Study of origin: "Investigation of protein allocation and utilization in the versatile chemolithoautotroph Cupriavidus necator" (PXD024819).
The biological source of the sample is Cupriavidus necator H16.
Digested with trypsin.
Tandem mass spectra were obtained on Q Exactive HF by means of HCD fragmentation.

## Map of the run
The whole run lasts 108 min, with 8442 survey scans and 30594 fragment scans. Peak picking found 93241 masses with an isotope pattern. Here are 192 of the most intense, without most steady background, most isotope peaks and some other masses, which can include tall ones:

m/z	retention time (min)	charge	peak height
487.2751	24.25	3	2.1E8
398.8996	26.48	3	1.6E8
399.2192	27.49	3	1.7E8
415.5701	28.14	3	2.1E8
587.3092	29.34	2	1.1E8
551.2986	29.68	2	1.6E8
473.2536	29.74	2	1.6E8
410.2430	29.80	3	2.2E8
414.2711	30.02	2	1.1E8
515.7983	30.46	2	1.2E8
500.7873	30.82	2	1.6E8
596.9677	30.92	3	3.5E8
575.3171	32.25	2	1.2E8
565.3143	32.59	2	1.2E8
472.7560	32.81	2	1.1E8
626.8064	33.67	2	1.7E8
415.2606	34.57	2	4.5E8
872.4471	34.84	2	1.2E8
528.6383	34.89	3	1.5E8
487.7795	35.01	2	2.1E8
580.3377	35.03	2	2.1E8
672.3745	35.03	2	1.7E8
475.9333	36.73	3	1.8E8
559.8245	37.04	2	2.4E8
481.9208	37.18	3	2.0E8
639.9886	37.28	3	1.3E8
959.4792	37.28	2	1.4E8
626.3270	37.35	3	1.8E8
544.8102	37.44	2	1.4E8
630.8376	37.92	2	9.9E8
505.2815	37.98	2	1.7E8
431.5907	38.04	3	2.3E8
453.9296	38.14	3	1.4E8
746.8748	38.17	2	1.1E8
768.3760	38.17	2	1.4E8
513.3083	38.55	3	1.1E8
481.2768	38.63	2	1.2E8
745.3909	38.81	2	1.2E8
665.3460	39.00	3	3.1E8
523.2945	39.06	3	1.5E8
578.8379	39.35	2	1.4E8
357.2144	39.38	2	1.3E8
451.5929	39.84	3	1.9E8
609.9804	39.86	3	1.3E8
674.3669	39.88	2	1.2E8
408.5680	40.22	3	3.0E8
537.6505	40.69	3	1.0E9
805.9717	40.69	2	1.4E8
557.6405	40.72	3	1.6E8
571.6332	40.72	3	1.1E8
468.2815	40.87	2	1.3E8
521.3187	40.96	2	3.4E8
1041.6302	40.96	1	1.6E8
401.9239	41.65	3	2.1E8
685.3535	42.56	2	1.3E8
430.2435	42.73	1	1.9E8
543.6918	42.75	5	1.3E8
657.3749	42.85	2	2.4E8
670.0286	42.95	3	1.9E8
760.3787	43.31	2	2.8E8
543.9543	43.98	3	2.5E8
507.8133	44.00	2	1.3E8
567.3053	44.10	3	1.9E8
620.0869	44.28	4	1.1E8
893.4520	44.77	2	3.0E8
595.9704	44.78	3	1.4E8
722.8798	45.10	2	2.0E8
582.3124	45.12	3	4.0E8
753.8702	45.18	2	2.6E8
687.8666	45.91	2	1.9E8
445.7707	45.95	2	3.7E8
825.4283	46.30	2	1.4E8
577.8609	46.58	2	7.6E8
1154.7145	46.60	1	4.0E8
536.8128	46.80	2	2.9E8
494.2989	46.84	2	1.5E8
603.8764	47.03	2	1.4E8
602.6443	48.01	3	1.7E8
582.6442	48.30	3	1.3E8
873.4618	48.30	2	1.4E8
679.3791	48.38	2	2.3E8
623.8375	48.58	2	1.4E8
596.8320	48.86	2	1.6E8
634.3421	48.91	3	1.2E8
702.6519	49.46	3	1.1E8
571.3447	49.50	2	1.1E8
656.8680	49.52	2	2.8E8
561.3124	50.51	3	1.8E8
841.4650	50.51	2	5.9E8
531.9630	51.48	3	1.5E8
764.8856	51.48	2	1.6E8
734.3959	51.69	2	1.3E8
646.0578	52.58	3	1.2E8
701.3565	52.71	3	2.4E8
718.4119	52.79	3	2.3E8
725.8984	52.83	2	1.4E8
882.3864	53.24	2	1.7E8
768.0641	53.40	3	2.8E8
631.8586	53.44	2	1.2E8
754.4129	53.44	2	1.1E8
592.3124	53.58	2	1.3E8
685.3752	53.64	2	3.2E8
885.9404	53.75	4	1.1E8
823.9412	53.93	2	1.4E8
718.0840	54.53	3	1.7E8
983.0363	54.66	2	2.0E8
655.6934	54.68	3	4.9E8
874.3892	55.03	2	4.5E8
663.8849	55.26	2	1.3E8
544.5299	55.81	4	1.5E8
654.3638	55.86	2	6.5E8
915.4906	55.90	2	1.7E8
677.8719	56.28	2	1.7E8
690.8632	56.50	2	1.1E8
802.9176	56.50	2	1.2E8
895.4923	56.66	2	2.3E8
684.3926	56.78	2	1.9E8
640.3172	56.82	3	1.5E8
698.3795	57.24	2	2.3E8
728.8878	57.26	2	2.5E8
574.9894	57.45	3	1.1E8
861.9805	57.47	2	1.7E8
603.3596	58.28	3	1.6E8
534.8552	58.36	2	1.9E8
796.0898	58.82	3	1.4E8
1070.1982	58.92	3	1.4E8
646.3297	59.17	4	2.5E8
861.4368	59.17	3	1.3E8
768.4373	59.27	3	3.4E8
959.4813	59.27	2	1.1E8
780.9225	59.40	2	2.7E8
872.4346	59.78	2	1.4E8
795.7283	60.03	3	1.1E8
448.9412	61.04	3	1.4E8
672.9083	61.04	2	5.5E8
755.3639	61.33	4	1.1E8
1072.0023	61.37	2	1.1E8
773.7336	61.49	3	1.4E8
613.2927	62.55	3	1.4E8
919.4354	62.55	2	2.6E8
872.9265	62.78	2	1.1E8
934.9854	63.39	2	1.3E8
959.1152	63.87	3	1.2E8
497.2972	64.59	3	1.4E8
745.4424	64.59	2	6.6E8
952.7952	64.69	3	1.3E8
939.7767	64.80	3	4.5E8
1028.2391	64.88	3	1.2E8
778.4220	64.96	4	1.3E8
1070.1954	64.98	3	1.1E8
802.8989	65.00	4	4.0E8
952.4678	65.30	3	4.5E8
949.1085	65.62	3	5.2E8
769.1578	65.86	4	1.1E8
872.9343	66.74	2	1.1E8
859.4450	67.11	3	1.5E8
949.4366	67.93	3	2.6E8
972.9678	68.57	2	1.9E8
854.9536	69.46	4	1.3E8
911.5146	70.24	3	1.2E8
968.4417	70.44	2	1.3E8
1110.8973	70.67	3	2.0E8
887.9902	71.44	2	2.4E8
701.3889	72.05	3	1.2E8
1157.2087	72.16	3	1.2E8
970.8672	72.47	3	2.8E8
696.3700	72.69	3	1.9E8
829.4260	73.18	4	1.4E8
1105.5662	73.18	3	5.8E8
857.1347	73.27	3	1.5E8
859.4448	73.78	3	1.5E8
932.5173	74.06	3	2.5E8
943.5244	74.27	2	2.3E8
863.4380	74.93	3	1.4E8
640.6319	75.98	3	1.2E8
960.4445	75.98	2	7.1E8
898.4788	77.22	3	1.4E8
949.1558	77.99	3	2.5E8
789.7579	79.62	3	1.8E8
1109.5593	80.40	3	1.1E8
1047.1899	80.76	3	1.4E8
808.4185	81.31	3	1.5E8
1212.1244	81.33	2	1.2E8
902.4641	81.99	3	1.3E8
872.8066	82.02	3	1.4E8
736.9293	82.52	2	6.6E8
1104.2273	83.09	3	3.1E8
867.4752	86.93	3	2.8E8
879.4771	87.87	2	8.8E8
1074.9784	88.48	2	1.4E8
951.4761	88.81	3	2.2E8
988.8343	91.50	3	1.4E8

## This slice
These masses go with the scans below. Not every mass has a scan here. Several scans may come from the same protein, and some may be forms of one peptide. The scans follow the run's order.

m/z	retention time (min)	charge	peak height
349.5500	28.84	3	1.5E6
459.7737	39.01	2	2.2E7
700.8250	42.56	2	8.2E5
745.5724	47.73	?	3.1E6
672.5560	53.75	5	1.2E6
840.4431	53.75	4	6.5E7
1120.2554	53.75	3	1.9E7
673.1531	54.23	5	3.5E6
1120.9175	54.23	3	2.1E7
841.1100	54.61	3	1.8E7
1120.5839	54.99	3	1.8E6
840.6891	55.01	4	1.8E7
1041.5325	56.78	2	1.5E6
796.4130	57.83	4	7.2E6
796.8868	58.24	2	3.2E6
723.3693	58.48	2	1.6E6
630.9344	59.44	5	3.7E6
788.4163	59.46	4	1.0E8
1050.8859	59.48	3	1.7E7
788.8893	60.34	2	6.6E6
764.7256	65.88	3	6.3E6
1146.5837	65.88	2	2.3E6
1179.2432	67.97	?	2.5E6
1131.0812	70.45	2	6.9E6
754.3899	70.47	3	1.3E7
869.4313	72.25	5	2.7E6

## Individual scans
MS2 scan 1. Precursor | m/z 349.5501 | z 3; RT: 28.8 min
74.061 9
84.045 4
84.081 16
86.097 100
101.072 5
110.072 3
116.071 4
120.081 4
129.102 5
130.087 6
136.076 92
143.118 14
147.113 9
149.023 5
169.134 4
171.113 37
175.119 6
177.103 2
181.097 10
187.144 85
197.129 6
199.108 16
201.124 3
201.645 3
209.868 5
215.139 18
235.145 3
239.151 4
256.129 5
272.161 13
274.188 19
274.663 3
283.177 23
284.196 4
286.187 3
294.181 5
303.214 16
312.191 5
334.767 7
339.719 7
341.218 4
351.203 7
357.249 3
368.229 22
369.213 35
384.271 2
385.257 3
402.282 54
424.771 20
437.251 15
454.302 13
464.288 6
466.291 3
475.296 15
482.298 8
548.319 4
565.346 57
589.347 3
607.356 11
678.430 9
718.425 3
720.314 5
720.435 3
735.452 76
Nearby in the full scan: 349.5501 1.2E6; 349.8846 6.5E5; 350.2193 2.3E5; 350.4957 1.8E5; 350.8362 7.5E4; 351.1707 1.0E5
Candidate peptides:
1) PTLGLYVRK [0.99]
Labelled peaks:
74.061 9 y1²⁺
84.045 4 ?
84.081 16 imm K-NH3
86.097 100 imm L/I
101.072 5 ?
110.072 3 ?
116.071 4 ?
120.081 4 ?
129.102 5 y1-H2O
130.087 6 y1-NH3
136.076 92 imm Y
143.118 14 ?
147.113 9 y1
149.023 5 ?
169.134 4 ?
171.113 37 a2
175.119 6 ?
177.103 2 ?
181.097 10 b2-H2O
187.144 85 int TL-CO
197.129 6 int TL-H2O
199.108 16 b2
201.124 3 ?
201.645 3 y3²⁺
209.868 5 ?
215.139 18 int TL
235.145 3 ?
239.151 4 ?
256.129 5 ?
272.161 13 int TLG
274.188 19 ?
274.663 3 y4-NH3²⁺
283.177 23 y4²⁺
284.196 4 a3
286.187 3 y2-NH3
294.181 5 b3-H2O
303.214 16 y2
312.191 5 b3
334.767 7 ?
339.719 7 y5²⁺
341.218 4 a4
351.203 7 b4-H2O
357.249 3 ?
368.229 22 y6²⁺
369.213 35 b4
384.271 2 y3-H2O
385.257 3 y3-NH3
402.282 54 y3
424.771 20 y7²⁺
437.251 15 ?
454.302 13 a5
464.288 6 b5-H2O
466.291 3 y8-H2O²⁺
475.296 15 y8²⁺
482.298 8 b5
548.319 4 y4-NH3
565.346 57 y4
589.347 3 ?
607.356 11 ?
678.430 9 y5
718.425 3 y6-NH3
720.314 5 ?
720.435 3 ?
735.452 76 y6

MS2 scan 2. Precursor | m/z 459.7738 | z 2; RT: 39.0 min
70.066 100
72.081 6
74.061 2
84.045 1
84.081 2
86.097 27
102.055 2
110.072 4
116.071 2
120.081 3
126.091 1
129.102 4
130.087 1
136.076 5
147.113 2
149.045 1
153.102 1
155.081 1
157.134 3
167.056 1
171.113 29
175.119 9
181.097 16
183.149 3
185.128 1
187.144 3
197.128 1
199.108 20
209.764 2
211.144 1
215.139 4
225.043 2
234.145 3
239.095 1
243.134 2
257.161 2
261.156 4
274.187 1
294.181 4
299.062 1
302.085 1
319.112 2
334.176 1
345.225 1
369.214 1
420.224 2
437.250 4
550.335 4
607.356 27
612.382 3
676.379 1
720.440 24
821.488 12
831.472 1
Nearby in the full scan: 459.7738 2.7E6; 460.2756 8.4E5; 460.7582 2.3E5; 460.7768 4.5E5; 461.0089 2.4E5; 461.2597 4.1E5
Against scan 1, the neutral mass is about 128.10 Da lighter. Recurring here: scan 1's b2 and b4. Moved by the same mass: scan 1's y2 to 175.12 (y1 here), y3 to 274.19 (y2 here), y4 to 437.25 (y3 here), y5 to 550.34 (y4 here), y6 to 607.36 (y5 here).
Candidate peptides:
1) PTLGLYVR [0.99]
Labelled peaks:
70.066 100 imm P
72.081 6 imm V
74.061 2 imm T
84.045 1 ?
84.081 2 ?
86.097 27 imm L/I
102.055 2 ?
110.072 4 ?
116.071 2 ?
120.081 3 ?
126.091 1 ?
129.102 4 ?
130.087 1 ?
136.076 5 imm Y
147.113 2 ?
149.045 1 ?
153.102 1 ?
155.081 1 ?
157.134 3 ?
167.056 1 ?
171.113 29 a2
175.119 9 y1
181.097 16 b2-H2O
183.149 3 ?
185.128 1 ?
187.144 3 int TL-CO
197.128 1 int TL-H2O
199.108 20 b2
209.764 2 ?
211.144 1 ?
215.139 4 int TL
225.043 2 ?
234.145 3 ?
239.095 1 ?
243.134 2 ?
257.161 2 y2-NH3
261.156 4 ?
274.187 1 y2
294.181 4 b3-H2O
299.062 1 ?
302.085 1 ?
319.112 2 ?
334.176 1 int GLY
345.225 1 ?
369.214 1 b4
420.224 2 y3-NH3
437.250 4 y3
550.335 4 y4
607.356 27 y5
612.382 3 ?
676.379 1 ?
720.440 24 y6
821.488 12 y7
831.472 1 ?

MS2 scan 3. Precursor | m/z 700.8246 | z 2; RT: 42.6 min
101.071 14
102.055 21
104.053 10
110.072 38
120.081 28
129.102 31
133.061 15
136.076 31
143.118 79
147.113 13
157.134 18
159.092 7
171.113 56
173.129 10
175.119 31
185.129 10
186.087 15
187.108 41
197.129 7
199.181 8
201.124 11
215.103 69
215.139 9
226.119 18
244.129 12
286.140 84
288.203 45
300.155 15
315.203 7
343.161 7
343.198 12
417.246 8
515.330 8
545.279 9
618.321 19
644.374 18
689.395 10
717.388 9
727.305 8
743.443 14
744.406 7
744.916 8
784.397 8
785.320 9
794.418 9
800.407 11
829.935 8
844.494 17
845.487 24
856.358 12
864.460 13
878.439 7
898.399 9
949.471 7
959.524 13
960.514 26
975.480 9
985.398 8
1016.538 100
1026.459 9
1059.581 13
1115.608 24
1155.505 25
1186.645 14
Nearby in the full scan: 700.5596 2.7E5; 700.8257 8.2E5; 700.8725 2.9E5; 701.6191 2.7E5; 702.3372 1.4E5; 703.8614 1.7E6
Candidate peptides:
1) GLEAN(deam)GHAFQELGG [0.55]
Labelled peaks:
101.071 14 imm Q
102.055 21 imm E
104.053 10 ?
110.072 38 imm H
120.081 28 imm F
129.102 31 ?
133.061 15 y2
136.076 31 ?
143.118 79 a2
147.113 13 ?
157.134 18 ?
159.092 7 ?
171.113 56 b2
173.129 10 ?
175.119 31 ?
185.129 10 ?
186.087 15 ?
187.108 41 ?
197.129 7 ?
199.181 8 ?
201.124 11 ?
215.103 69 ?
215.139 9 ?
226.119 18 ?
244.129 12 ?
286.140 84 ?
288.203 45 ?
300.155 15 b3
315.203 7 ?
343.161 7 ?
343.198 12 ?
417.246 8 ?
515.330 8 ?
545.279 9 ?
618.321 19 ?
644.374 18 ?
689.395 10 ?
717.388 9 ?
727.305 8 ?
743.443 14 ?
744.406 7 ?
744.916 8 ?
784.397 8 ?
785.320 9 ?
794.418 9 ?
800.407 11 ?
829.935 8 ?
844.494 17 ?
845.487 24 ?
856.358 12 ?
864.460 13 ?
878.439 7 ?
898.399 9 b9
949.471 7 ?
959.524 13 ?
960.514 26 ?
975.480 9 ?
985.398 8 ?
1016.538 100 ?
1026.459 9 b10
1059.581 13 ?
1115.608 24 ?
1155.505 25 b11
1186.645 14 ?

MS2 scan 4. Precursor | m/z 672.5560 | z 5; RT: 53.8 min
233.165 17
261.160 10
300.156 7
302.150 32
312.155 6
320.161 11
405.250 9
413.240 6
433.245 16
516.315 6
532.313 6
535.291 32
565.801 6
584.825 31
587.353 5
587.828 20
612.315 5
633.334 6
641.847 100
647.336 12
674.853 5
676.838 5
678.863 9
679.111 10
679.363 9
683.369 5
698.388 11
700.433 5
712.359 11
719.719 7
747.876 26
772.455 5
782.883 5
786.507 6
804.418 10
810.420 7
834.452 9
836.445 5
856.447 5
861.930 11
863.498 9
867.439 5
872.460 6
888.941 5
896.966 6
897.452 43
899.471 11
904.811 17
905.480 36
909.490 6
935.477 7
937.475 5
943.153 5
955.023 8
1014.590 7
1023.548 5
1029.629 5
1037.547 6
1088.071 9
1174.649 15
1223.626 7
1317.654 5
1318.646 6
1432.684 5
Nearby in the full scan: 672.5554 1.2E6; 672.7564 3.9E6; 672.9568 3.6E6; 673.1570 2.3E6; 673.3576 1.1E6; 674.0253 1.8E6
Candidate peptides:
1) ATFIVDPDNVIQHVSVNNLNVGRNPEEVLR [0.90]
Labelled peaks:
233.165 17 int FI-CO
261.160 10 int FI
300.156 7 ?
302.150 32 b3-H2O
312.155 6 int VDP
320.161 11 b3
405.250 9 a4
413.240 6 ?
433.245 16 b4
516.315 6 y4
532.313 6 b5
535.291 32 y9²⁺
565.801 6 ?
584.825 31 y10²⁺
587.353 5 ?
587.828 20 ?
612.315 5 ?
633.334 6 y11-NH3²⁺
641.847 100 y11²⁺
647.336 12 b6
674.853 5 ?
676.838 5 ?
678.863 9 ?
679.111 10 ?
679.363 9 ?
683.369 5 ?
698.388 11 y12²⁺
700.433 5 ?
712.359 11 ?
719.719 7 ?
747.876 26 ?
772.455 5 ?
782.883 5 ?
786.507 6 ?
804.418 10 ?
810.420 7 ?
834.452 9 ?
836.445 5 ?
856.447 5 y7
861.930 11 ?
863.498 9 ?
867.439 5 ?
872.460 6 y23³⁺
888.941 5 ?
896.966 6 y16-NH3²⁺
897.452 43 ?
899.471 11 ?
904.811 17 y24³⁺
905.480 36 y16²⁺
909.490 6 ?
935.477 7 ?
937.475 5 ?
943.153 5 y25³⁺
955.023 8 y17²⁺
1014.590 7 ?
1023.548 5 y18²⁺
1029.629 5 ?
1037.547 6 ?
1088.071 9 ?
1174.649 15 ?
1223.626 7 ?
1317.654 5 ?
1318.646 6 ?
1432.684 5 ?

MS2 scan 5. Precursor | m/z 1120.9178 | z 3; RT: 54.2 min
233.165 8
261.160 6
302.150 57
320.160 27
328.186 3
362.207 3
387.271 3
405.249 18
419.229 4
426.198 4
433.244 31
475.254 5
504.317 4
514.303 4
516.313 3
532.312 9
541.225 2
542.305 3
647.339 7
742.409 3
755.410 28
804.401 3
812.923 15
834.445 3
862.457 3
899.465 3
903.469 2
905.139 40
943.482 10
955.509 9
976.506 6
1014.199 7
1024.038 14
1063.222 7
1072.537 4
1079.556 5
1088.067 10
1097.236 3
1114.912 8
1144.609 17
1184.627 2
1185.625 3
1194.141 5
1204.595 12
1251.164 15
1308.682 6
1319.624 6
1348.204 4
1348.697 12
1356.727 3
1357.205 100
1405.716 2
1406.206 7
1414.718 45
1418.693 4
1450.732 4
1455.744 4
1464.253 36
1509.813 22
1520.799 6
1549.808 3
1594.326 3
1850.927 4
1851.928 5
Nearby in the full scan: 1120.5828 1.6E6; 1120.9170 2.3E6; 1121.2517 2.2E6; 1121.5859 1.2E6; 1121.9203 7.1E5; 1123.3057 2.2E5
Candidate peptides:
1) ATFIVDPDNVIQHVSVN(deam)NLNVGRNPEEVLR as its M+1 isotope [0.90]
Labelled peaks:
233.165 8 int FI-CO
261.160 6 int FI
302.150 57 b3-H2O
320.160 27 b3
328.186 3 int IVD
362.207 3 int TFI
387.271 3 y3
405.249 18 a4
419.229 4 ?
426.198 4 int PDNV
433.244 31 b4
475.254 5 int FIVD
504.317 4 a5
514.303 4 b5-H2O
516.313 3 y4
532.312 9 b5
541.225 2 ?
542.305 3 ?
647.339 7 b6
742.409 3 y6
755.410 28 y13²⁺
804.401 3 ?
812.923 15 y14²⁺
834.445 3 ?
862.457 3 y15²⁺
899.465 3 ?
903.469 2 ?
905.139 40 ?
943.482 10 ?
955.509 9 y17²⁺
976.506 6 ?
1014.199 7 y27³⁺
1024.038 14 y18²⁺
1063.222 7 y28³⁺
1072.537 4 b10
1079.556 5 y19-NH3²⁺
1088.067 10 y19²⁺
1097.236 3 ?
1114.912 8 precursor-NH3³⁺
1144.609 17 y20²⁺
1184.627 2 ?
1185.625 3 b11
1194.141 5 y21²⁺
1204.595 12 ?
1251.164 15 y22²⁺
1308.682 6 y23²⁺
1319.624 6 ?
1348.204 4 y24-H2O²⁺
1348.697 12 y24-NH3²⁺
1356.727 3 ?
1357.205 100 y24²⁺
1405.716 2 y25-H2O²⁺
1406.206 7 y25-NH3²⁺
1414.718 45 y25²⁺
1418.693 4 ?
1450.732 4 b13
1455.744 4 y26-NH3²⁺
1464.253 36 y26²⁺
1509.813 22 y13
1520.799 6 y27²⁺
1549.808 3 b14
1594.326 3 y28²⁺
1850.927 4 b17
1851.928 5 b17+i

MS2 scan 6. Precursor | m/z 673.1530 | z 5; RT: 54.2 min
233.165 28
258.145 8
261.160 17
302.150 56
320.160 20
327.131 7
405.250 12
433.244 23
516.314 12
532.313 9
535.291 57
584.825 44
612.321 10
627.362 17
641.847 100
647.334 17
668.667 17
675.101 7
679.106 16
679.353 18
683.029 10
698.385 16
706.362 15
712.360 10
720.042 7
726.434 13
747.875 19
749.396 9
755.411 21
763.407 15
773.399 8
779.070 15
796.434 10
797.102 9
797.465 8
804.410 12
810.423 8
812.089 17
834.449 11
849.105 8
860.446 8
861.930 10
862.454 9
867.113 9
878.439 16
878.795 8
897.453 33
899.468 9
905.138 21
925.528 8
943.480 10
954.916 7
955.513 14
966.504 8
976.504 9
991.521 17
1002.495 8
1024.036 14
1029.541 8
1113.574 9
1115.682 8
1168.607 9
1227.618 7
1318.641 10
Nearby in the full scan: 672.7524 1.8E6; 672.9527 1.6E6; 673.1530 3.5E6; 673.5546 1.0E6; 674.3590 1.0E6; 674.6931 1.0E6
Candidate peptides:
1) ATFIVDPDNVIQHVSVN(deam)NLNVGRNPEEVLR as its M+2 isotope [0.85]
2) ATFIVDPDNVIQHVSVNN(deam)LNVGRNPEEVLR as its M+2 isotope [0.05]
Labelled peaks for the first candidate:
233.165 28 int FI-CO
258.145 8 ?
261.160 17 int FI
302.150 56 b3-H2O
320.160 20 b3
327.131 7 int PDN
405.250 12 a4
433.244 23 b4
516.314 12 y4
532.313 9 b5
535.291 57 y9²⁺
584.825 44 y10²⁺
612.321 10 ?
627.362 17 ?
641.847 100 y11²⁺
647.334 17 b6
668.667 17 ?
675.101 7 ?
679.106 16 ?
679.353 18 ?
683.029 10 y18³⁺
698.385 16 y12²⁺
706.362 15 ?
712.360 10 ?
720.042 7 ?
726.434 13 ?
747.875 19 ?
749.396 9 ?
755.411 21 y13²⁺
763.407 15 y20³⁺
773.399 8 ?
779.070 15 ?
796.434 10 y21³⁺
797.102 9 ?
797.465 8 ?
804.410 12 y14-NH3²⁺
810.423 8 ?
812.089 17 ?
834.449 11 y22³⁺
849.105 8 ?
860.446 8 ?
861.930 10 ?
862.454 9 y15²⁺
867.113 9 ?
878.439 16 ?
878.795 8 ?
897.453 33 y16-NH3²⁺
899.468 9 ?
905.138 21 y24³⁺
925.528 8 ?
943.480 10 y25³⁺
954.916 7 ?
955.513 14 y17²⁺
966.504 8 ?
976.504 9 y26³⁺
991.521 17 ?
1002.495 8 ?
1024.036 14 y18²⁺
1029.541 8 ?
1113.574 9 ?
1115.682 8 ?
1168.607 9 ?
1227.618 7 ?
1318.641 10 ?

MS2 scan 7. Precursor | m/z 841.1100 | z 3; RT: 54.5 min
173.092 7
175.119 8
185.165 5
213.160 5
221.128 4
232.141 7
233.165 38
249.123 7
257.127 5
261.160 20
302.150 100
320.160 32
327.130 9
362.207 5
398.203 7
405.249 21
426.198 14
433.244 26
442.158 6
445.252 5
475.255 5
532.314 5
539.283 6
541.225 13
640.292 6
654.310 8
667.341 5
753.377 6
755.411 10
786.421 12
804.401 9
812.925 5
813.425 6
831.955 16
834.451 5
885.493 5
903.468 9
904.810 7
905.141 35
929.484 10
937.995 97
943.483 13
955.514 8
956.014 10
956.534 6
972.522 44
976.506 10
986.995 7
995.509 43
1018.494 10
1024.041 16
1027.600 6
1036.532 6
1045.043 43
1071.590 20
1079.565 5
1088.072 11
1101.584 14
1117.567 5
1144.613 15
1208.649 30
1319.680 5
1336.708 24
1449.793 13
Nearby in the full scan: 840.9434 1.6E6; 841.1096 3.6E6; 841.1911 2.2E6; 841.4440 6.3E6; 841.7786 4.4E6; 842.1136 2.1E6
Compared with scan 4, this peptide measures about 837.44 Da lighter. Shared peaks include scan 4's b3, b4 and b5.
Candidate peptides:
1) ATFIVDPDNVIQHVSVNNLNVGR [0.99]
Labelled peaks:
173.092 7 b2
175.119 8 y1
185.165 5 int IV-CO
213.160 5 int IV
221.128 4 int TF-CO
232.141 7 y2
233.165 38 int FI-CO
249.123 7 int TF
257.127 5 ?
261.160 20 int FI
302.150 100 b3-H2O
320.160 32 b3
327.130 9 int PDN
362.207 5 int TFI
398.203 7 ?
405.249 21 a4
426.198 14 int PDNV
433.244 26 b4
442.158 6 int DPDN
445.252 5 y4
475.255 5 int FIVD
532.314 5 b5
539.283 6 int PDNVI
541.225 13 ?
640.292 6 ?
654.310 8 ?
667.341 5 int PDNVIQ
753.377 6 ?
755.411 10 ?
786.421 12 y7
804.401 9 ?
812.925 5 ?
813.425 6 ?
831.955 16 y15²⁺
834.451 5 ?
885.493 5 y8
903.468 9 ?
904.810 7 ?
905.141 35 ?
929.484 10 y17-NH3²⁺
937.995 97 y17²⁺
943.483 13 ?
955.514 8 ?
956.014 10 ?
956.534 6 ?
972.522 44 y9
976.506 10 ?
986.995 7 y18-NH3²⁺
995.509 43 y18²⁺
1018.494 10 ?
1024.041 16 ?
1027.600 6 ?
1036.532 6 y19-NH3²⁺
1045.043 43 y19²⁺
1071.590 20 y10
1079.565 5 ?
1088.072 11 ?
1101.584 14 y20²⁺
1117.567 5 ?
1144.613 15 ?
1208.649 30 y11
1319.680 5 y12-NH3
1336.708 24 y12
1449.793 13 y13

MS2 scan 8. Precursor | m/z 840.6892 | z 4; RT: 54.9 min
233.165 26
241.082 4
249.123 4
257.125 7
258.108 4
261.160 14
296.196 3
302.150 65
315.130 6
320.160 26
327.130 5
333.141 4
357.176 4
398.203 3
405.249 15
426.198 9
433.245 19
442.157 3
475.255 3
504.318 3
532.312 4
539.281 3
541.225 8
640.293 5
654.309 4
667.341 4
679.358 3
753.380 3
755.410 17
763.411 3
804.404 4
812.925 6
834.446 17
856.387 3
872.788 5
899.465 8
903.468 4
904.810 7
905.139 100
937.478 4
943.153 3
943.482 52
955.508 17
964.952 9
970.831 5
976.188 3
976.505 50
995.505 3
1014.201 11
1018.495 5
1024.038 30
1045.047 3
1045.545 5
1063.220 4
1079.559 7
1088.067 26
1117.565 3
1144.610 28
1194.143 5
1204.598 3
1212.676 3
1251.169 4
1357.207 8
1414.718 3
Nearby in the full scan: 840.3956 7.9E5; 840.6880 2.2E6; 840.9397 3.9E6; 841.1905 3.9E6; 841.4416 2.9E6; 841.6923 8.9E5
Relative to scan 4, the neutral mass is about 0.98 Da heavier. The peaks in common include that scan's b3, b4 and b5. Shifted by that mass, divided by the ion's charge: scan 4's y17²⁺ to 955.51, y18²⁺ to 1024.04, y23³⁺ to 872.79, y24³⁺ to 905.14, y25³⁺ to 943.48.
Candidate peptides:
1) ATFIVDPDNVIQHVSVN(deam)NLNVGRNPEEVLR [0.85]
Labelled peaks:
233.165 26 int FI-CO
241.082 4 ?
249.123 4 int TF
257.125 7 ?
258.108 4 ?
261.160 14 int FI
296.196 3 ?
302.150 65 b3-H2O
315.130 6 ?
320.160 26 b3
327.130 5 int PDN
333.141 4 ?
357.176 4 ?
398.203 3 ?
405.249 15 a4
426.198 9 int PDNV
433.245 19 b4
442.157 3 int DPDN
475.255 3 int FIVD
504.318 3 a5
532.312 4 b5
539.281 3 int PDNVI
541.225 8 ?
640.293 5 ?
654.309 4 ?
667.341 4 int PDNVIQ
679.358 3 ?
753.380 3 ?
755.410 17 y13²⁺
763.411 3 y20³⁺
804.404 4 y14-NH3²⁺
812.925 6 y14²⁺
834.446 17 y22³⁺
856.387 3 ?
872.788 5 y23³⁺
899.465 8 ?
903.468 4 ?
904.810 7 ?
905.139 100 y24³⁺
937.478 4 ?
943.153 3 ?
943.482 52 y25³⁺
955.508 17 y17²⁺
964.952 9 ?
970.831 5 ?
976.188 3 ?
976.505 50 y26³⁺
995.505 3 ?
1014.201 11 y27³⁺
1018.495 5 ?
1024.038 30 y18²⁺
1045.047 3 ?
1045.545 5 ?
1063.220 4 y28³⁺
1079.559 7 y19-NH3²⁺
1088.067 26 y19²⁺
1117.565 3 ?
1144.610 28 y20²⁺
1194.143 5 y21²⁺
1204.598 3 ?
1212.676 3 ?
1251.169 4 y22²⁺
1357.207 8 y24²⁺
1414.718 3 y25²⁺

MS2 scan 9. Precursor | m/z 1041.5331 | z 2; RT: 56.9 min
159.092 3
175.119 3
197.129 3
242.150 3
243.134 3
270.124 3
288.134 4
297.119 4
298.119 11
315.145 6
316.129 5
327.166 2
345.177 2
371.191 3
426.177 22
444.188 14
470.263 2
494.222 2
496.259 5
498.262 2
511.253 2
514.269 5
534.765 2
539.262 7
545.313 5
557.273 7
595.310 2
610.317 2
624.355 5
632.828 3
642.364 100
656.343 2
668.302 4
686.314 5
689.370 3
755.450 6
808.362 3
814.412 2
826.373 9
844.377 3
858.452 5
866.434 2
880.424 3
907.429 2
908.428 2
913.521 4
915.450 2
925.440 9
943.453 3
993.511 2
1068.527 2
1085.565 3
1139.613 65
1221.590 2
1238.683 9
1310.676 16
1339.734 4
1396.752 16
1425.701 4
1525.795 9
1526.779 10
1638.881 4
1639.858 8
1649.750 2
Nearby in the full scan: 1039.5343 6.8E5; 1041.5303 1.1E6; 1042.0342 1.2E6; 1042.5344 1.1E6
Candidate peptides:
1) EWQLEGTVPESALPPGMLK [0.99]
Labelled peaks:
159.092 3 imm W
175.119 3 ?
197.129 3 int VP
242.150 3 int QL
243.134 3 int LE
270.124 3 ?
288.134 4 a2
297.119 4 ?
298.119 11 b2-H2O
315.145 6 int WQ
316.129 5 b2
327.166 2 ?
345.177 2 ?
371.191 3 int QLE
426.177 22 b3-H2O
444.188 14 b3
470.263 2 ?
494.222 2 ?
496.259 5 int PPGML
498.262 2 ?
511.253 2 ?
514.269 5 ?
534.765 2 ?
539.262 7 b4-H2O
545.313 5 y5
557.273 7 b4
595.310 2 int PESALP
610.317 2 ?
624.355 5 ?
632.828 3 ?
642.364 100 y6
656.343 2 ?
668.302 4 b5-H2O
686.314 5 b5
689.370 3 ?
755.450 6 y7
808.362 3 ?
814.412 2 ?
826.373 9 b7-H2O
844.377 3 b7
858.452 5 ?
866.434 2 ?
880.424 3 ?
907.429 2 ?
908.428 2 ?
913.521 4 y9
915.450 2 ?
925.440 9 b8-H2O
943.453 3 b8
993.511 2 ?
1068.527 2 ?
1085.565 3 ?
1139.613 65 y11
1221.590 2 ?
1238.683 9 y12
1310.676 16 ?
1339.734 4 y13
1396.752 16 y14
1425.701 4 ?
1525.795 9 y15
1526.779 10 ?
1638.881 4 y16
1639.858 8 ?
1649.750 2 ?

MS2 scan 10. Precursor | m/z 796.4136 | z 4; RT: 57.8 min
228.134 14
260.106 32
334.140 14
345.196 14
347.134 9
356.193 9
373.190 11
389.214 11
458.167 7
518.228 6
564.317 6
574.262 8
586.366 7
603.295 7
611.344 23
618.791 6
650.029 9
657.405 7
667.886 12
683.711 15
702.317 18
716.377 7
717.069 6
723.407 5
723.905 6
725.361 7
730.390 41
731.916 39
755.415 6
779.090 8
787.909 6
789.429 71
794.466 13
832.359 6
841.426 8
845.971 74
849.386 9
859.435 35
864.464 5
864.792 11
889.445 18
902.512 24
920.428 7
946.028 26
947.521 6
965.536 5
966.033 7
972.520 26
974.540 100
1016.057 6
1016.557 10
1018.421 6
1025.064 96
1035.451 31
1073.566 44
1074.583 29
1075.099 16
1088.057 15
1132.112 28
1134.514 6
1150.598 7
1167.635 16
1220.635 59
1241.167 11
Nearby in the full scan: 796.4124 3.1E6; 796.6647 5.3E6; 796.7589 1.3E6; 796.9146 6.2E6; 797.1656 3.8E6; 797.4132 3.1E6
Candidate peptides:
1) LNQW(diox)QFADVTGSLIDQLGVRDHAAGVALR [0.90]
Labelled peaks:
228.134 14 b2
260.106 32 ?
334.140 14 int FAD
345.196 14 ?
347.134 9 int QW(diox)
356.193 9 b3
373.190 11 ?
389.214 11 ?
458.167 7 ?
518.228 6 ?
564.317 6 y16³⁺
574.262 8 b4
586.366 7 y6
603.295 7 ?
611.344 23 y12²⁺
618.791 6 ?
650.029 9 y19³⁺
657.405 7 y7
667.886 12 y13²⁺
683.711 15 y20³⁺
702.317 18 b5
716.377 7 ?
717.069 6 ?
723.407 5 y14-NH3²⁺
723.905 6 y14-NH3²⁺+i
725.361 7 ?
730.390 41 ?
731.916 39 y14²⁺
755.415 6 ?
779.090 8 ?
787.909 6 ?
789.429 71 y15²⁺
794.466 13 y8
832.359 6 b6-NH3
841.426 8 ?
845.971 74 y16²⁺
849.386 9 b6
859.435 35 ?
864.464 5 ?
864.792 11 ?
889.445 18 ?
902.512 24 y17²⁺
920.428 7 b7
946.028 26 y18²⁺
947.521 6 ?
965.536 5 y19-H2O²⁺
966.033 7 y19-NH3²⁺
972.520 26 ?
974.540 100 y19²⁺
1016.057 6 y20-H2O²⁺
1016.557 10 y20-NH3²⁺
1018.421 6 b8-NH3
1025.064 96 y20²⁺
1035.451 31 b8
1073.566 44 ?
1074.583 29 ?
1075.099 16 ?
1088.057 15 ?
1132.112 28 y22²⁺
1134.514 6 b9
1150.598 7 ?
1167.635 16 y23²⁺
1220.635 59 ?
1241.167 11 y24²⁺

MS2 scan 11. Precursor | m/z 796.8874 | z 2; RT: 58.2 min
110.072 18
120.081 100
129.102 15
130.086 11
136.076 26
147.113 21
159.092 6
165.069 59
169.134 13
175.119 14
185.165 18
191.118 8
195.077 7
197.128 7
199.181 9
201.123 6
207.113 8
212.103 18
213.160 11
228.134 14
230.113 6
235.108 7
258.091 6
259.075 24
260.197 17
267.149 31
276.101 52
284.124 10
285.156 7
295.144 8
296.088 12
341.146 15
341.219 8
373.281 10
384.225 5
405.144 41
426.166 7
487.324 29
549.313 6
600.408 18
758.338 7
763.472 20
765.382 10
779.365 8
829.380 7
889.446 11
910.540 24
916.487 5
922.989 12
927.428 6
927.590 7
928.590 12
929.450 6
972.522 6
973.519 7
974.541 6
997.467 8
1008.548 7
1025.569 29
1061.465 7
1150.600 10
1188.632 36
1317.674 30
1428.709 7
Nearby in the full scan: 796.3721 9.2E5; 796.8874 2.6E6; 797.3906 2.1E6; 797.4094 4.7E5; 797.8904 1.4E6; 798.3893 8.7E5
Candidate peptides:
1) M(ox)QEYDFYINLLK [0.99]
Labelled peaks:
110.072 18 ?
120.081 100 imm F
129.102 15 y1-H2O
130.086 11 y1-NH3
136.076 26 imm Y
147.113 21 y1
159.092 6 ?
165.069 59 ?
169.134 13 ?
175.119 14 ?
185.165 18 ?
191.118 8 ?
195.077 7 ?
197.128 7 ?
199.181 9 ?
201.123 6 ?
207.113 8 ?
212.103 18 b2-CH4SO
213.160 11 ?
228.134 14 int IN
230.113 6 ?
235.108 7 ?
258.091 6 b2-H2O
259.075 24 b2-NH3
260.197 17 y2
267.149 31 ?
276.101 52 b2
284.124 10 ?
285.156 7 ?
295.144 8 ?
296.088 12 ?
341.146 15 b3-CH4SO
341.219 8 int INL
373.281 10 y3
384.225 5 ?
405.144 41 b3
426.166 7 int YDF
487.324 29 y4
549.313 6 ?
600.408 18 y5
758.338 7 ?
763.472 20 y6
765.382 10 ?
779.365 8 ?
829.380 7 ?
889.446 11 ?
910.540 24 y7
916.487 5 ?
922.989 12 ?
927.428 6 ?
927.590 7 ?
928.590 12 ?
929.450 6 ?
972.522 6 ?
973.519 7 ?
974.541 6 ?
997.467 8 ?
1008.548 7 y8-NH3
1025.569 29 y8
1061.465 7 ?
1150.600 10 ?
1188.632 36 y9
1317.674 30 y10
1428.709 7 y11-NH3

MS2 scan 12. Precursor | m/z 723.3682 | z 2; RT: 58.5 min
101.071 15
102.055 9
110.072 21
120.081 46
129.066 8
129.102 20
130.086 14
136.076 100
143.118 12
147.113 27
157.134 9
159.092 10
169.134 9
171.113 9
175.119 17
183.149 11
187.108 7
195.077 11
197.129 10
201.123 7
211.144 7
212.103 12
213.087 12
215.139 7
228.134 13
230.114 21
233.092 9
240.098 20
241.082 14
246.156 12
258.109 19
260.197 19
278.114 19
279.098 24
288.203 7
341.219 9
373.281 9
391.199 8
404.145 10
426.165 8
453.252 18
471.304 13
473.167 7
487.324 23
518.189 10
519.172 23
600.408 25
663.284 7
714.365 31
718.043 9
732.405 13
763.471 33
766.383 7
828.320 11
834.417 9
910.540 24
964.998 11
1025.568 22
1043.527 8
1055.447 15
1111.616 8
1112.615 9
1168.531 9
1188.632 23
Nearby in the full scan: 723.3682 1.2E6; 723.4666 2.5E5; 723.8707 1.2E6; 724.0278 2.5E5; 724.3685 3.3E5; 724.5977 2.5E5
Compared with scan 11, this peptide measures about 147.04 Da lighter. Recurring here: that scan's y2, y3, y4, y5, y6, y7, y8 and y9. Shifted by that mass: scan 11's b3 to 258.11 (b2 here).
Candidate peptides:
1) QEYDFYINLLK [0.99]
Labelled peaks:
101.071 15 a1
102.055 9 imm E
110.072 21 ?
120.081 46 imm F
129.066 8 ?
129.102 20 y1-H2O
130.086 14 y1-NH3
136.076 100 imm Y
143.118 12 ?
147.113 27 y1
157.134 9 ?
159.092 10 ?
169.134 9 ?
171.113 9 ?
175.119 17 ?
183.149 11 ?
187.108 7 ?
195.077 11 ?
197.129 10 ?
201.123 7 ?
211.144 7 ?
212.103 12 ?
213.087 12 ?
215.139 7 ?
228.134 13 int IN
230.114 21 a2
233.092 9 ?
240.098 20 b2-H2O
241.082 14 b2-NH3
246.156 12 ?
258.109 19 b2
260.197 19 y2
278.114 19 ?
279.098 24 int YD
288.203 7 ?
341.219 9 int INL
373.281 9 y3
391.199 8 int YIN
404.145 10 b3-NH3
426.165 8 int YDF
453.252 18 ?
471.304 13 ?
473.167 7 ?
487.324 23 y4
518.189 10 b4-H2O
519.172 23 b4-NH3
600.408 25 y5
663.284 7 ?
714.365 31 precursor-H2O²⁺
718.043 9 ?
732.405 13 ?
763.471 33 y6
766.383 7 ?
828.320 11 b6-H2O
834.417 9 ?
910.540 24 y7
964.998 11 ?
1025.568 22 y8
1043.527 8 ?
1055.447 15 b8-H2O
1111.616 8 ?
1112.615 9 ?
1168.531 9 b9-H2O
1188.632 23 y9

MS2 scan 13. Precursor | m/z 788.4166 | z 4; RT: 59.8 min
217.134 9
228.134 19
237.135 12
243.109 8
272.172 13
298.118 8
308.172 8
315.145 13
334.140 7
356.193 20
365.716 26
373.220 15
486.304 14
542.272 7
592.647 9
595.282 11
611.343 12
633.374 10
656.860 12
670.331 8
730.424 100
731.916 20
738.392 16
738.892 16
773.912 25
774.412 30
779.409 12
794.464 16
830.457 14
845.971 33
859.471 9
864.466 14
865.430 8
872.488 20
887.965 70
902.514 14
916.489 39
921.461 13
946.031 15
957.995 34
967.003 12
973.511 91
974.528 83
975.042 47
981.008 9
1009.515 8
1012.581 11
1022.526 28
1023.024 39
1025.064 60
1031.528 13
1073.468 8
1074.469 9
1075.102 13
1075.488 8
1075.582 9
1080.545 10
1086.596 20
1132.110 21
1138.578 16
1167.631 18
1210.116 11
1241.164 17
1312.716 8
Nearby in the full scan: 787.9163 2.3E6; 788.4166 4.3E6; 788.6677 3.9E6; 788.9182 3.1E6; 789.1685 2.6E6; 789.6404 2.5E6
Compared with scan 10, this peptide measures about 31.99 Da lighter. Shared peaks include scan 10's y14²⁺, y16²⁺, y17²⁺, y18²⁺, y20²⁺, y22²⁺, y23²⁺ and y24²⁺. Moved by the same mass: that scan's b4 to 542.27, b5 to 670.33.
Candidate peptides:
1) LNQWQFADVTGSLIDQLGVRDHAAGVALR [0.99]
Labelled peaks:
217.134 9 ?
228.134 19 b2
237.135 12 ?
243.109 8 ?
272.172 13 ?
298.118 8 ?
308.172 8 ?
315.145 13 ?
334.140 7 int FAD
356.193 20 b3
365.716 26 ?
373.220 15 ?
486.304 14 ?
542.272 7 b4
592.647 9 ?
595.282 11 ?
611.343 12 y12²⁺
633.374 10 ?
656.860 12 ?
670.331 8 b5
730.424 100 ?
731.916 20 y14²⁺
738.392 16 ?
738.892 16 ?
773.912 25 ?
774.412 30 ?
779.409 12 ?
794.464 16 y8
830.457 14 ?
845.971 33 y16²⁺
859.471 9 ?
864.466 14 ?
865.430 8 ?
872.488 20 ?
887.965 70 ?
902.514 14 y17²⁺
916.489 39 ?
921.461 13 ?
946.031 15 y18²⁺
957.995 34 ?
967.003 12 ?
973.511 91 ?
974.528 83 ?
975.042 47 ?
981.008 9 ?
1009.515 8 ?
1012.581 11 ?
1022.526 28 ?
1023.024 39 ?
1025.064 60 y20²⁺
1031.528 13 ?
1073.468 8 ?
1074.469 9 ?
1075.102 13 ?
1075.488 8 ?
1075.582 9 ?
1080.545 10 ?
1086.596 20 ?
1132.110 21 y22²⁺
1138.578 16 ?
1167.631 18 y23²⁺
1210.116 11 ?
1241.164 17 y24²⁺
1312.716 8 ?

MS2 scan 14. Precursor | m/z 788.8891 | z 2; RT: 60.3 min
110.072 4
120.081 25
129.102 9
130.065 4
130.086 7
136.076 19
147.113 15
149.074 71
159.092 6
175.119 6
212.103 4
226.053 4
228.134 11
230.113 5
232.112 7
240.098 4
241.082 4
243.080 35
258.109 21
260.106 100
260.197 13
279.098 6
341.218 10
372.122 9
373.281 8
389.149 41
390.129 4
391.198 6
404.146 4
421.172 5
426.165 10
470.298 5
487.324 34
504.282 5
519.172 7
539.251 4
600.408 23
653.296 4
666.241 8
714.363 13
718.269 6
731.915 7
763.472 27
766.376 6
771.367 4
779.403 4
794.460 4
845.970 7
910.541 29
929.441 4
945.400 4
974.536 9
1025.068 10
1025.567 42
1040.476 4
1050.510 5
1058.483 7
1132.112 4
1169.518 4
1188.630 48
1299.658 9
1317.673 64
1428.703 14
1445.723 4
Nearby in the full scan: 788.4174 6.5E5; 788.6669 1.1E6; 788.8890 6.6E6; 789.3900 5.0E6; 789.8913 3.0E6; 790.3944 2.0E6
Relative to scan 11, the neutral mass is about 16.00 Da lighter. Recurring here: scan 11's y3, y4, y5, y6, y7, y8, y9 and y10. Shifted by that mass: scan 11's b2 to 260.11, b3 to 389.15.
Candidate peptides:
1) MQEYDFYINLLK [0.99]
Labelled peaks:
110.072 4 ?
120.081 25 imm F
129.102 9 y1-H2O
130.065 4 ?
130.086 7 y1-NH3
136.076 19 imm Y
147.113 15 y1
149.074 71 ?
159.092 6 ?
175.119 6 ?
212.103 4 ?
226.053 4 ?
228.134 11 int IN
230.113 5 int QE-CO
232.112 7 a2
240.098 4 int QE-H2O
241.082 4 ?
243.080 35 b2-NH3
258.109 21 int QE
260.106 100 b2
260.197 13 y2
279.098 6 int YD
341.218 10 int INL
372.122 9 b3-NH3
373.281 8 y3
389.149 41 b3
390.129 4 ?
391.198 6 int YIN
404.146 4 ?
421.172 5 int QEY
426.165 10 int YDF
470.298 5 y4-NH3
487.324 34 y4
504.282 5 y8-H2O²⁺
519.172 7 ?
539.251 4 int DFYI
600.408 23 y5
653.296 4 ?
666.241 8 ?
714.363 13 y11-H2O²⁺
718.269 6 ?
731.915 7 ?
763.472 27 y6
766.376 6 ?
771.367 4 ?
779.403 4 ?
794.460 4 ?
845.970 7 ?
910.541 29 y7
929.441 4 ?
945.400 4 ?
974.536 9 ?
1025.068 10 ?
1025.567 42 y8
1040.476 4 ?
1050.510 5 ?
1058.483 7 ?
1132.112 4 ?
1169.518 4 ?
1188.630 48 y9
1299.658 9 y10-H2O
1317.673 64 y10
1428.703 14 y11-NH3
1445.723 4 y11

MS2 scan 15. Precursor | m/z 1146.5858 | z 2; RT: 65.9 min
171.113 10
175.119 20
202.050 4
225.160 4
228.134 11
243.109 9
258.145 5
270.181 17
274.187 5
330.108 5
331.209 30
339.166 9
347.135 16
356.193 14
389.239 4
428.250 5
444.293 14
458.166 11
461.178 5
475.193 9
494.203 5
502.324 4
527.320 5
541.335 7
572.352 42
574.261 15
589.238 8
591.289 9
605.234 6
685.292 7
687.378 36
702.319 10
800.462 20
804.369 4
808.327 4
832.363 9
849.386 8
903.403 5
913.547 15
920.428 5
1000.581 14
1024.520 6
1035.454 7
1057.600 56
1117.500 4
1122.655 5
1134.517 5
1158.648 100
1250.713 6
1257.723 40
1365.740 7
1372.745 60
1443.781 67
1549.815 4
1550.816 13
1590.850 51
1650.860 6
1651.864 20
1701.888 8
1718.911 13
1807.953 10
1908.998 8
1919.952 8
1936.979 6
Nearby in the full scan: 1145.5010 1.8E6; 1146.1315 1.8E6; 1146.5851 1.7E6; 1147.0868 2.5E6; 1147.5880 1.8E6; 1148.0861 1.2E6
Compared with scan 10, this peptide measures about 890.47 Da lighter. Shared peaks include that scan's b2, b3, b4, b5, b6, b7, b8 and b9.
Candidate peptides:
1) LNQW(diox)QFADVTGSLIDQLGVR [0.90]
Labelled peaks:
171.113 10 int LG
175.119 20 y1
202.050 4 ?
225.160 4 ?
228.134 11 b2
243.109 9 int NQ
258.145 5 int VTG
270.181 17 int LGV
274.187 5 y2
330.108 5 ?
331.209 30 y3
339.166 9 b3-NH3
347.135 16 int QW(diox)
356.193 14 b3
389.239 4 ?
428.250 5 ?
444.293 14 y4
458.166 11 ?
461.178 5 int NQW(diox)
475.193 9 int QW(diox)Q
494.203 5 int W(diox)QF
502.324 4 ?
527.320 5 ?
541.335 7 ?
572.352 42 y5
574.261 15 b4
589.238 8 int NQW(diox)Q
591.289 9 ?
605.234 6 ?
685.292 7 b5-NH3
687.378 36 y6
702.319 10 b5
800.462 20 y7
804.369 4 ?
808.327 4 ?
832.363 9 b6-NH3
849.386 8 b6
903.403 5 b7-NH3
913.547 15 y8
920.428 5 b7
1000.581 14 y9
1024.520 6 ?
1035.454 7 b8
1057.600 56 y10
1117.500 4 b9-NH3
1122.655 5 ?
1134.517 5 b9
1158.648 100 y11
1250.713 6 ?
1257.723 40 y12
1365.740 7 ?
1372.745 60 y13
1443.781 67 y14
1549.815 4 ?
1550.816 13 ?
1590.850 51 y15
1650.860 6 ?
1651.864 20 ?
1701.888 8 y16-NH3
1718.911 13 y16
1807.953 10 ?
1908.998 8 ?
1919.952 8 y17-NH3
1936.979 6 y17

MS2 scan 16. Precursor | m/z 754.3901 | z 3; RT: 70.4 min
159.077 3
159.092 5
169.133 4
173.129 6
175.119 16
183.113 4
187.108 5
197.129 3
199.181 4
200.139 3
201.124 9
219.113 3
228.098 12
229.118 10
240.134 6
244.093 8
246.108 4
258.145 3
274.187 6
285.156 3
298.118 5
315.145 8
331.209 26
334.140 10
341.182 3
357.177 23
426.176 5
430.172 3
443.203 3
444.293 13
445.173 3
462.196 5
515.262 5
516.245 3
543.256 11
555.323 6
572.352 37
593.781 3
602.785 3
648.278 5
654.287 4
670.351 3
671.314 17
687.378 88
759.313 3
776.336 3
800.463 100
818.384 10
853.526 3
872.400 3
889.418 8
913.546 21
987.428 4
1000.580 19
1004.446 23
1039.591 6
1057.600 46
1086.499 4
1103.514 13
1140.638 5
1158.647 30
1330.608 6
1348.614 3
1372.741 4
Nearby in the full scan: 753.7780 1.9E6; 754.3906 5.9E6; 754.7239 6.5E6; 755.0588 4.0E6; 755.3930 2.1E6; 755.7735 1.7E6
Candidate peptides:
1) LDQWQFADVTGSLIDQLGVR [0.99]
Labelled peaks:
159.077 3 int TG
159.092 5 imm W
169.133 4 ?
173.129 6 ?
175.119 16 y1
183.113 4 ?
187.108 5 ?
197.129 3 ?
199.181 4 ?
200.139 3 ?
201.124 9 a2
219.113 3 int FA
228.098 12 int TGS-H2O
229.118 10 b2
240.134 6 int VTG-H2O
244.093 8 int DQ
246.108 4 int TGS
258.145 3 int VTG
274.187 6 y2
285.156 3 ?
298.118 5 ?
315.145 8 int QW
331.209 26 y3
334.140 10 int FAD
341.182 3 ?
357.177 23 b3
426.176 5 ?
430.172 3 int DQW
443.203 3 int QWQ
444.293 13 y4
445.173 3 ?
462.196 5 int QFAD
515.262 5 a4
516.245 3 ?
543.256 11 b4
555.323 6 y5-NH3
572.352 37 y5
593.781 3 ?
602.785 3 ?
648.278 5 ?
654.287 4 b5-NH3
670.351 3 y6-NH3
671.314 17 b5
687.378 88 y6
759.313 3 ?
776.336 3 ?
800.463 100 y7
818.384 10 b6
853.526 3 ?
872.400 3 b7-NH3
889.418 8 b7
913.546 21 y8
987.428 4 b8-NH3
1000.580 19 y9
1004.446 23 b8
1039.591 6 y10-H2O
1057.600 46 y10
1086.499 4 b9-NH3
1103.514 13 b9
1140.638 5 y11-H2O
1158.647 30 y11
1330.608 6 b12-H2O
1348.614 3 b12
1372.741 4 y13

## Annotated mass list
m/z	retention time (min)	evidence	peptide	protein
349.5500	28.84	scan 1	PTLGLYVRK	Uncharacterized protein (Q0K1F4)
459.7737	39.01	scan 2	PTLGLYVR	Uncharacterized protein (Q0K1F4)
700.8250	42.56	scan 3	GLEAN(deam)GHAFQELGG (uncertain)	Uncharacterized protein (Q0K1F4), if the peptide is right
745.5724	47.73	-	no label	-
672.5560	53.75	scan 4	ATFIVDPDNVIQHVSVNNLNVGRNPEEVLR	Alkyl hydroperoxide reductase C (Q0KBM6)
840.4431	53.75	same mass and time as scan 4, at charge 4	ATFIVDPDNVIQHVSVNNLNVGRNPEEVLR	Alkyl hydroperoxide reductase C (Q0KBM6)
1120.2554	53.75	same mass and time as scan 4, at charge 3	ATFIVDPDNVIQHVSVNNLNVGRNPEEVLR	Alkyl hydroperoxide reductase C (Q0KBM6)
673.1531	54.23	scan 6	ATFIVDPDNVIQHVSVN(deam)NLNVGRNPEEVLR as its M+2 isotope	Alkyl hydroperoxide reductase C (Q0KBM6)
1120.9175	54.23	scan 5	ATFIVDPDNVIQHVSVN(deam)NLNVGRNPEEVLR as its M+1 isotope	Alkyl hydroperoxide reductase C (Q0KBM6)
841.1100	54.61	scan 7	ATFIVDPDNVIQHVSVNNLNVGR	Alkyl hydroperoxide reductase C (Q0KBM6)
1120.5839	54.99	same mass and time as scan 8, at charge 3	ATFIVDPDNVIQHVSVN(deam)NLNVGRNPEEVLR	Alkyl hydroperoxide reductase C (Q0KBM6)
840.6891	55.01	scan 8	ATFIVDPDNVIQHVSVN(deam)NLNVGRNPEEVLR	Alkyl hydroperoxide reductase C (Q0KBM6)
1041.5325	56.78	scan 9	EWQLEGTVPESALPPGMLK	Uncharacterized protein (Q0K1F4)
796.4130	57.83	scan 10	LNQW(diox)QFADVTGSLIDQLGVRDHAAGVALR	Alkyl hydroperoxide reductase C (Q0KBM6)
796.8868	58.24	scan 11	M(ox)QEYDFYINLLK	Uncharacterized protein (Q0K1F4)
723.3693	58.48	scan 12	QEYDFYINLLK	Uncharacterized protein (Q0K1F4)
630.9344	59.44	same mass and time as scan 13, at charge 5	LNQWQFADVTGSLIDQLGVRDHAAGVALR	Alkyl hydroperoxide reductase C (Q0KBM6)
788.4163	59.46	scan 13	LNQWQFADVTGSLIDQLGVRDHAAGVALR	Alkyl hydroperoxide reductase C (Q0KBM6)
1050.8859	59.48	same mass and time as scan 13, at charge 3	LNQWQFADVTGSLIDQLGVRDHAAGVALR	Alkyl hydroperoxide reductase C (Q0KBM6)
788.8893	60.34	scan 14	MQEYDFYINLLK	Uncharacterized protein (Q0K1F4)
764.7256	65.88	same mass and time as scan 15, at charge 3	LNQW(diox)QFADVTGSLIDQLGVR	Alkyl hydroperoxide reductase C (Q0KBM6)
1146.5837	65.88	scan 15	LNQW(diox)QFADVTGSLIDQLGVR	Alkyl hydroperoxide reductase C (Q0KBM6)
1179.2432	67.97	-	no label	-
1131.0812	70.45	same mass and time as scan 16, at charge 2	LDQWQFADVTGSLIDQLGVR	Alkyl hydroperoxide reductase C (Q0KBM6) (or a close relative)
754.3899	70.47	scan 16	LDQWQFADVTGSLIDQLGVR	Alkyl hydroperoxide reductase C (Q0KBM6) (or a close relative)
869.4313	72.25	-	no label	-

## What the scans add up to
- Scans 1, 2, 9, 11, 12 and 14: 5 peptides of Uncharacterized protein (H16_B1381, Q0K1F4). These scans cover residues 1-21 and 33-51 of its 65 residues. Scan 3 may belong here too.
- Scans 4, 5, 6, 7, 8, 10, 13, 15 and 16: 5 peptides of Alkyl hydroperoxide reductase C (H16_A1460, Q0KBM6). These scans cover residues 102-160 of its 182 residues. 1 of the peptides could also come from a close relative.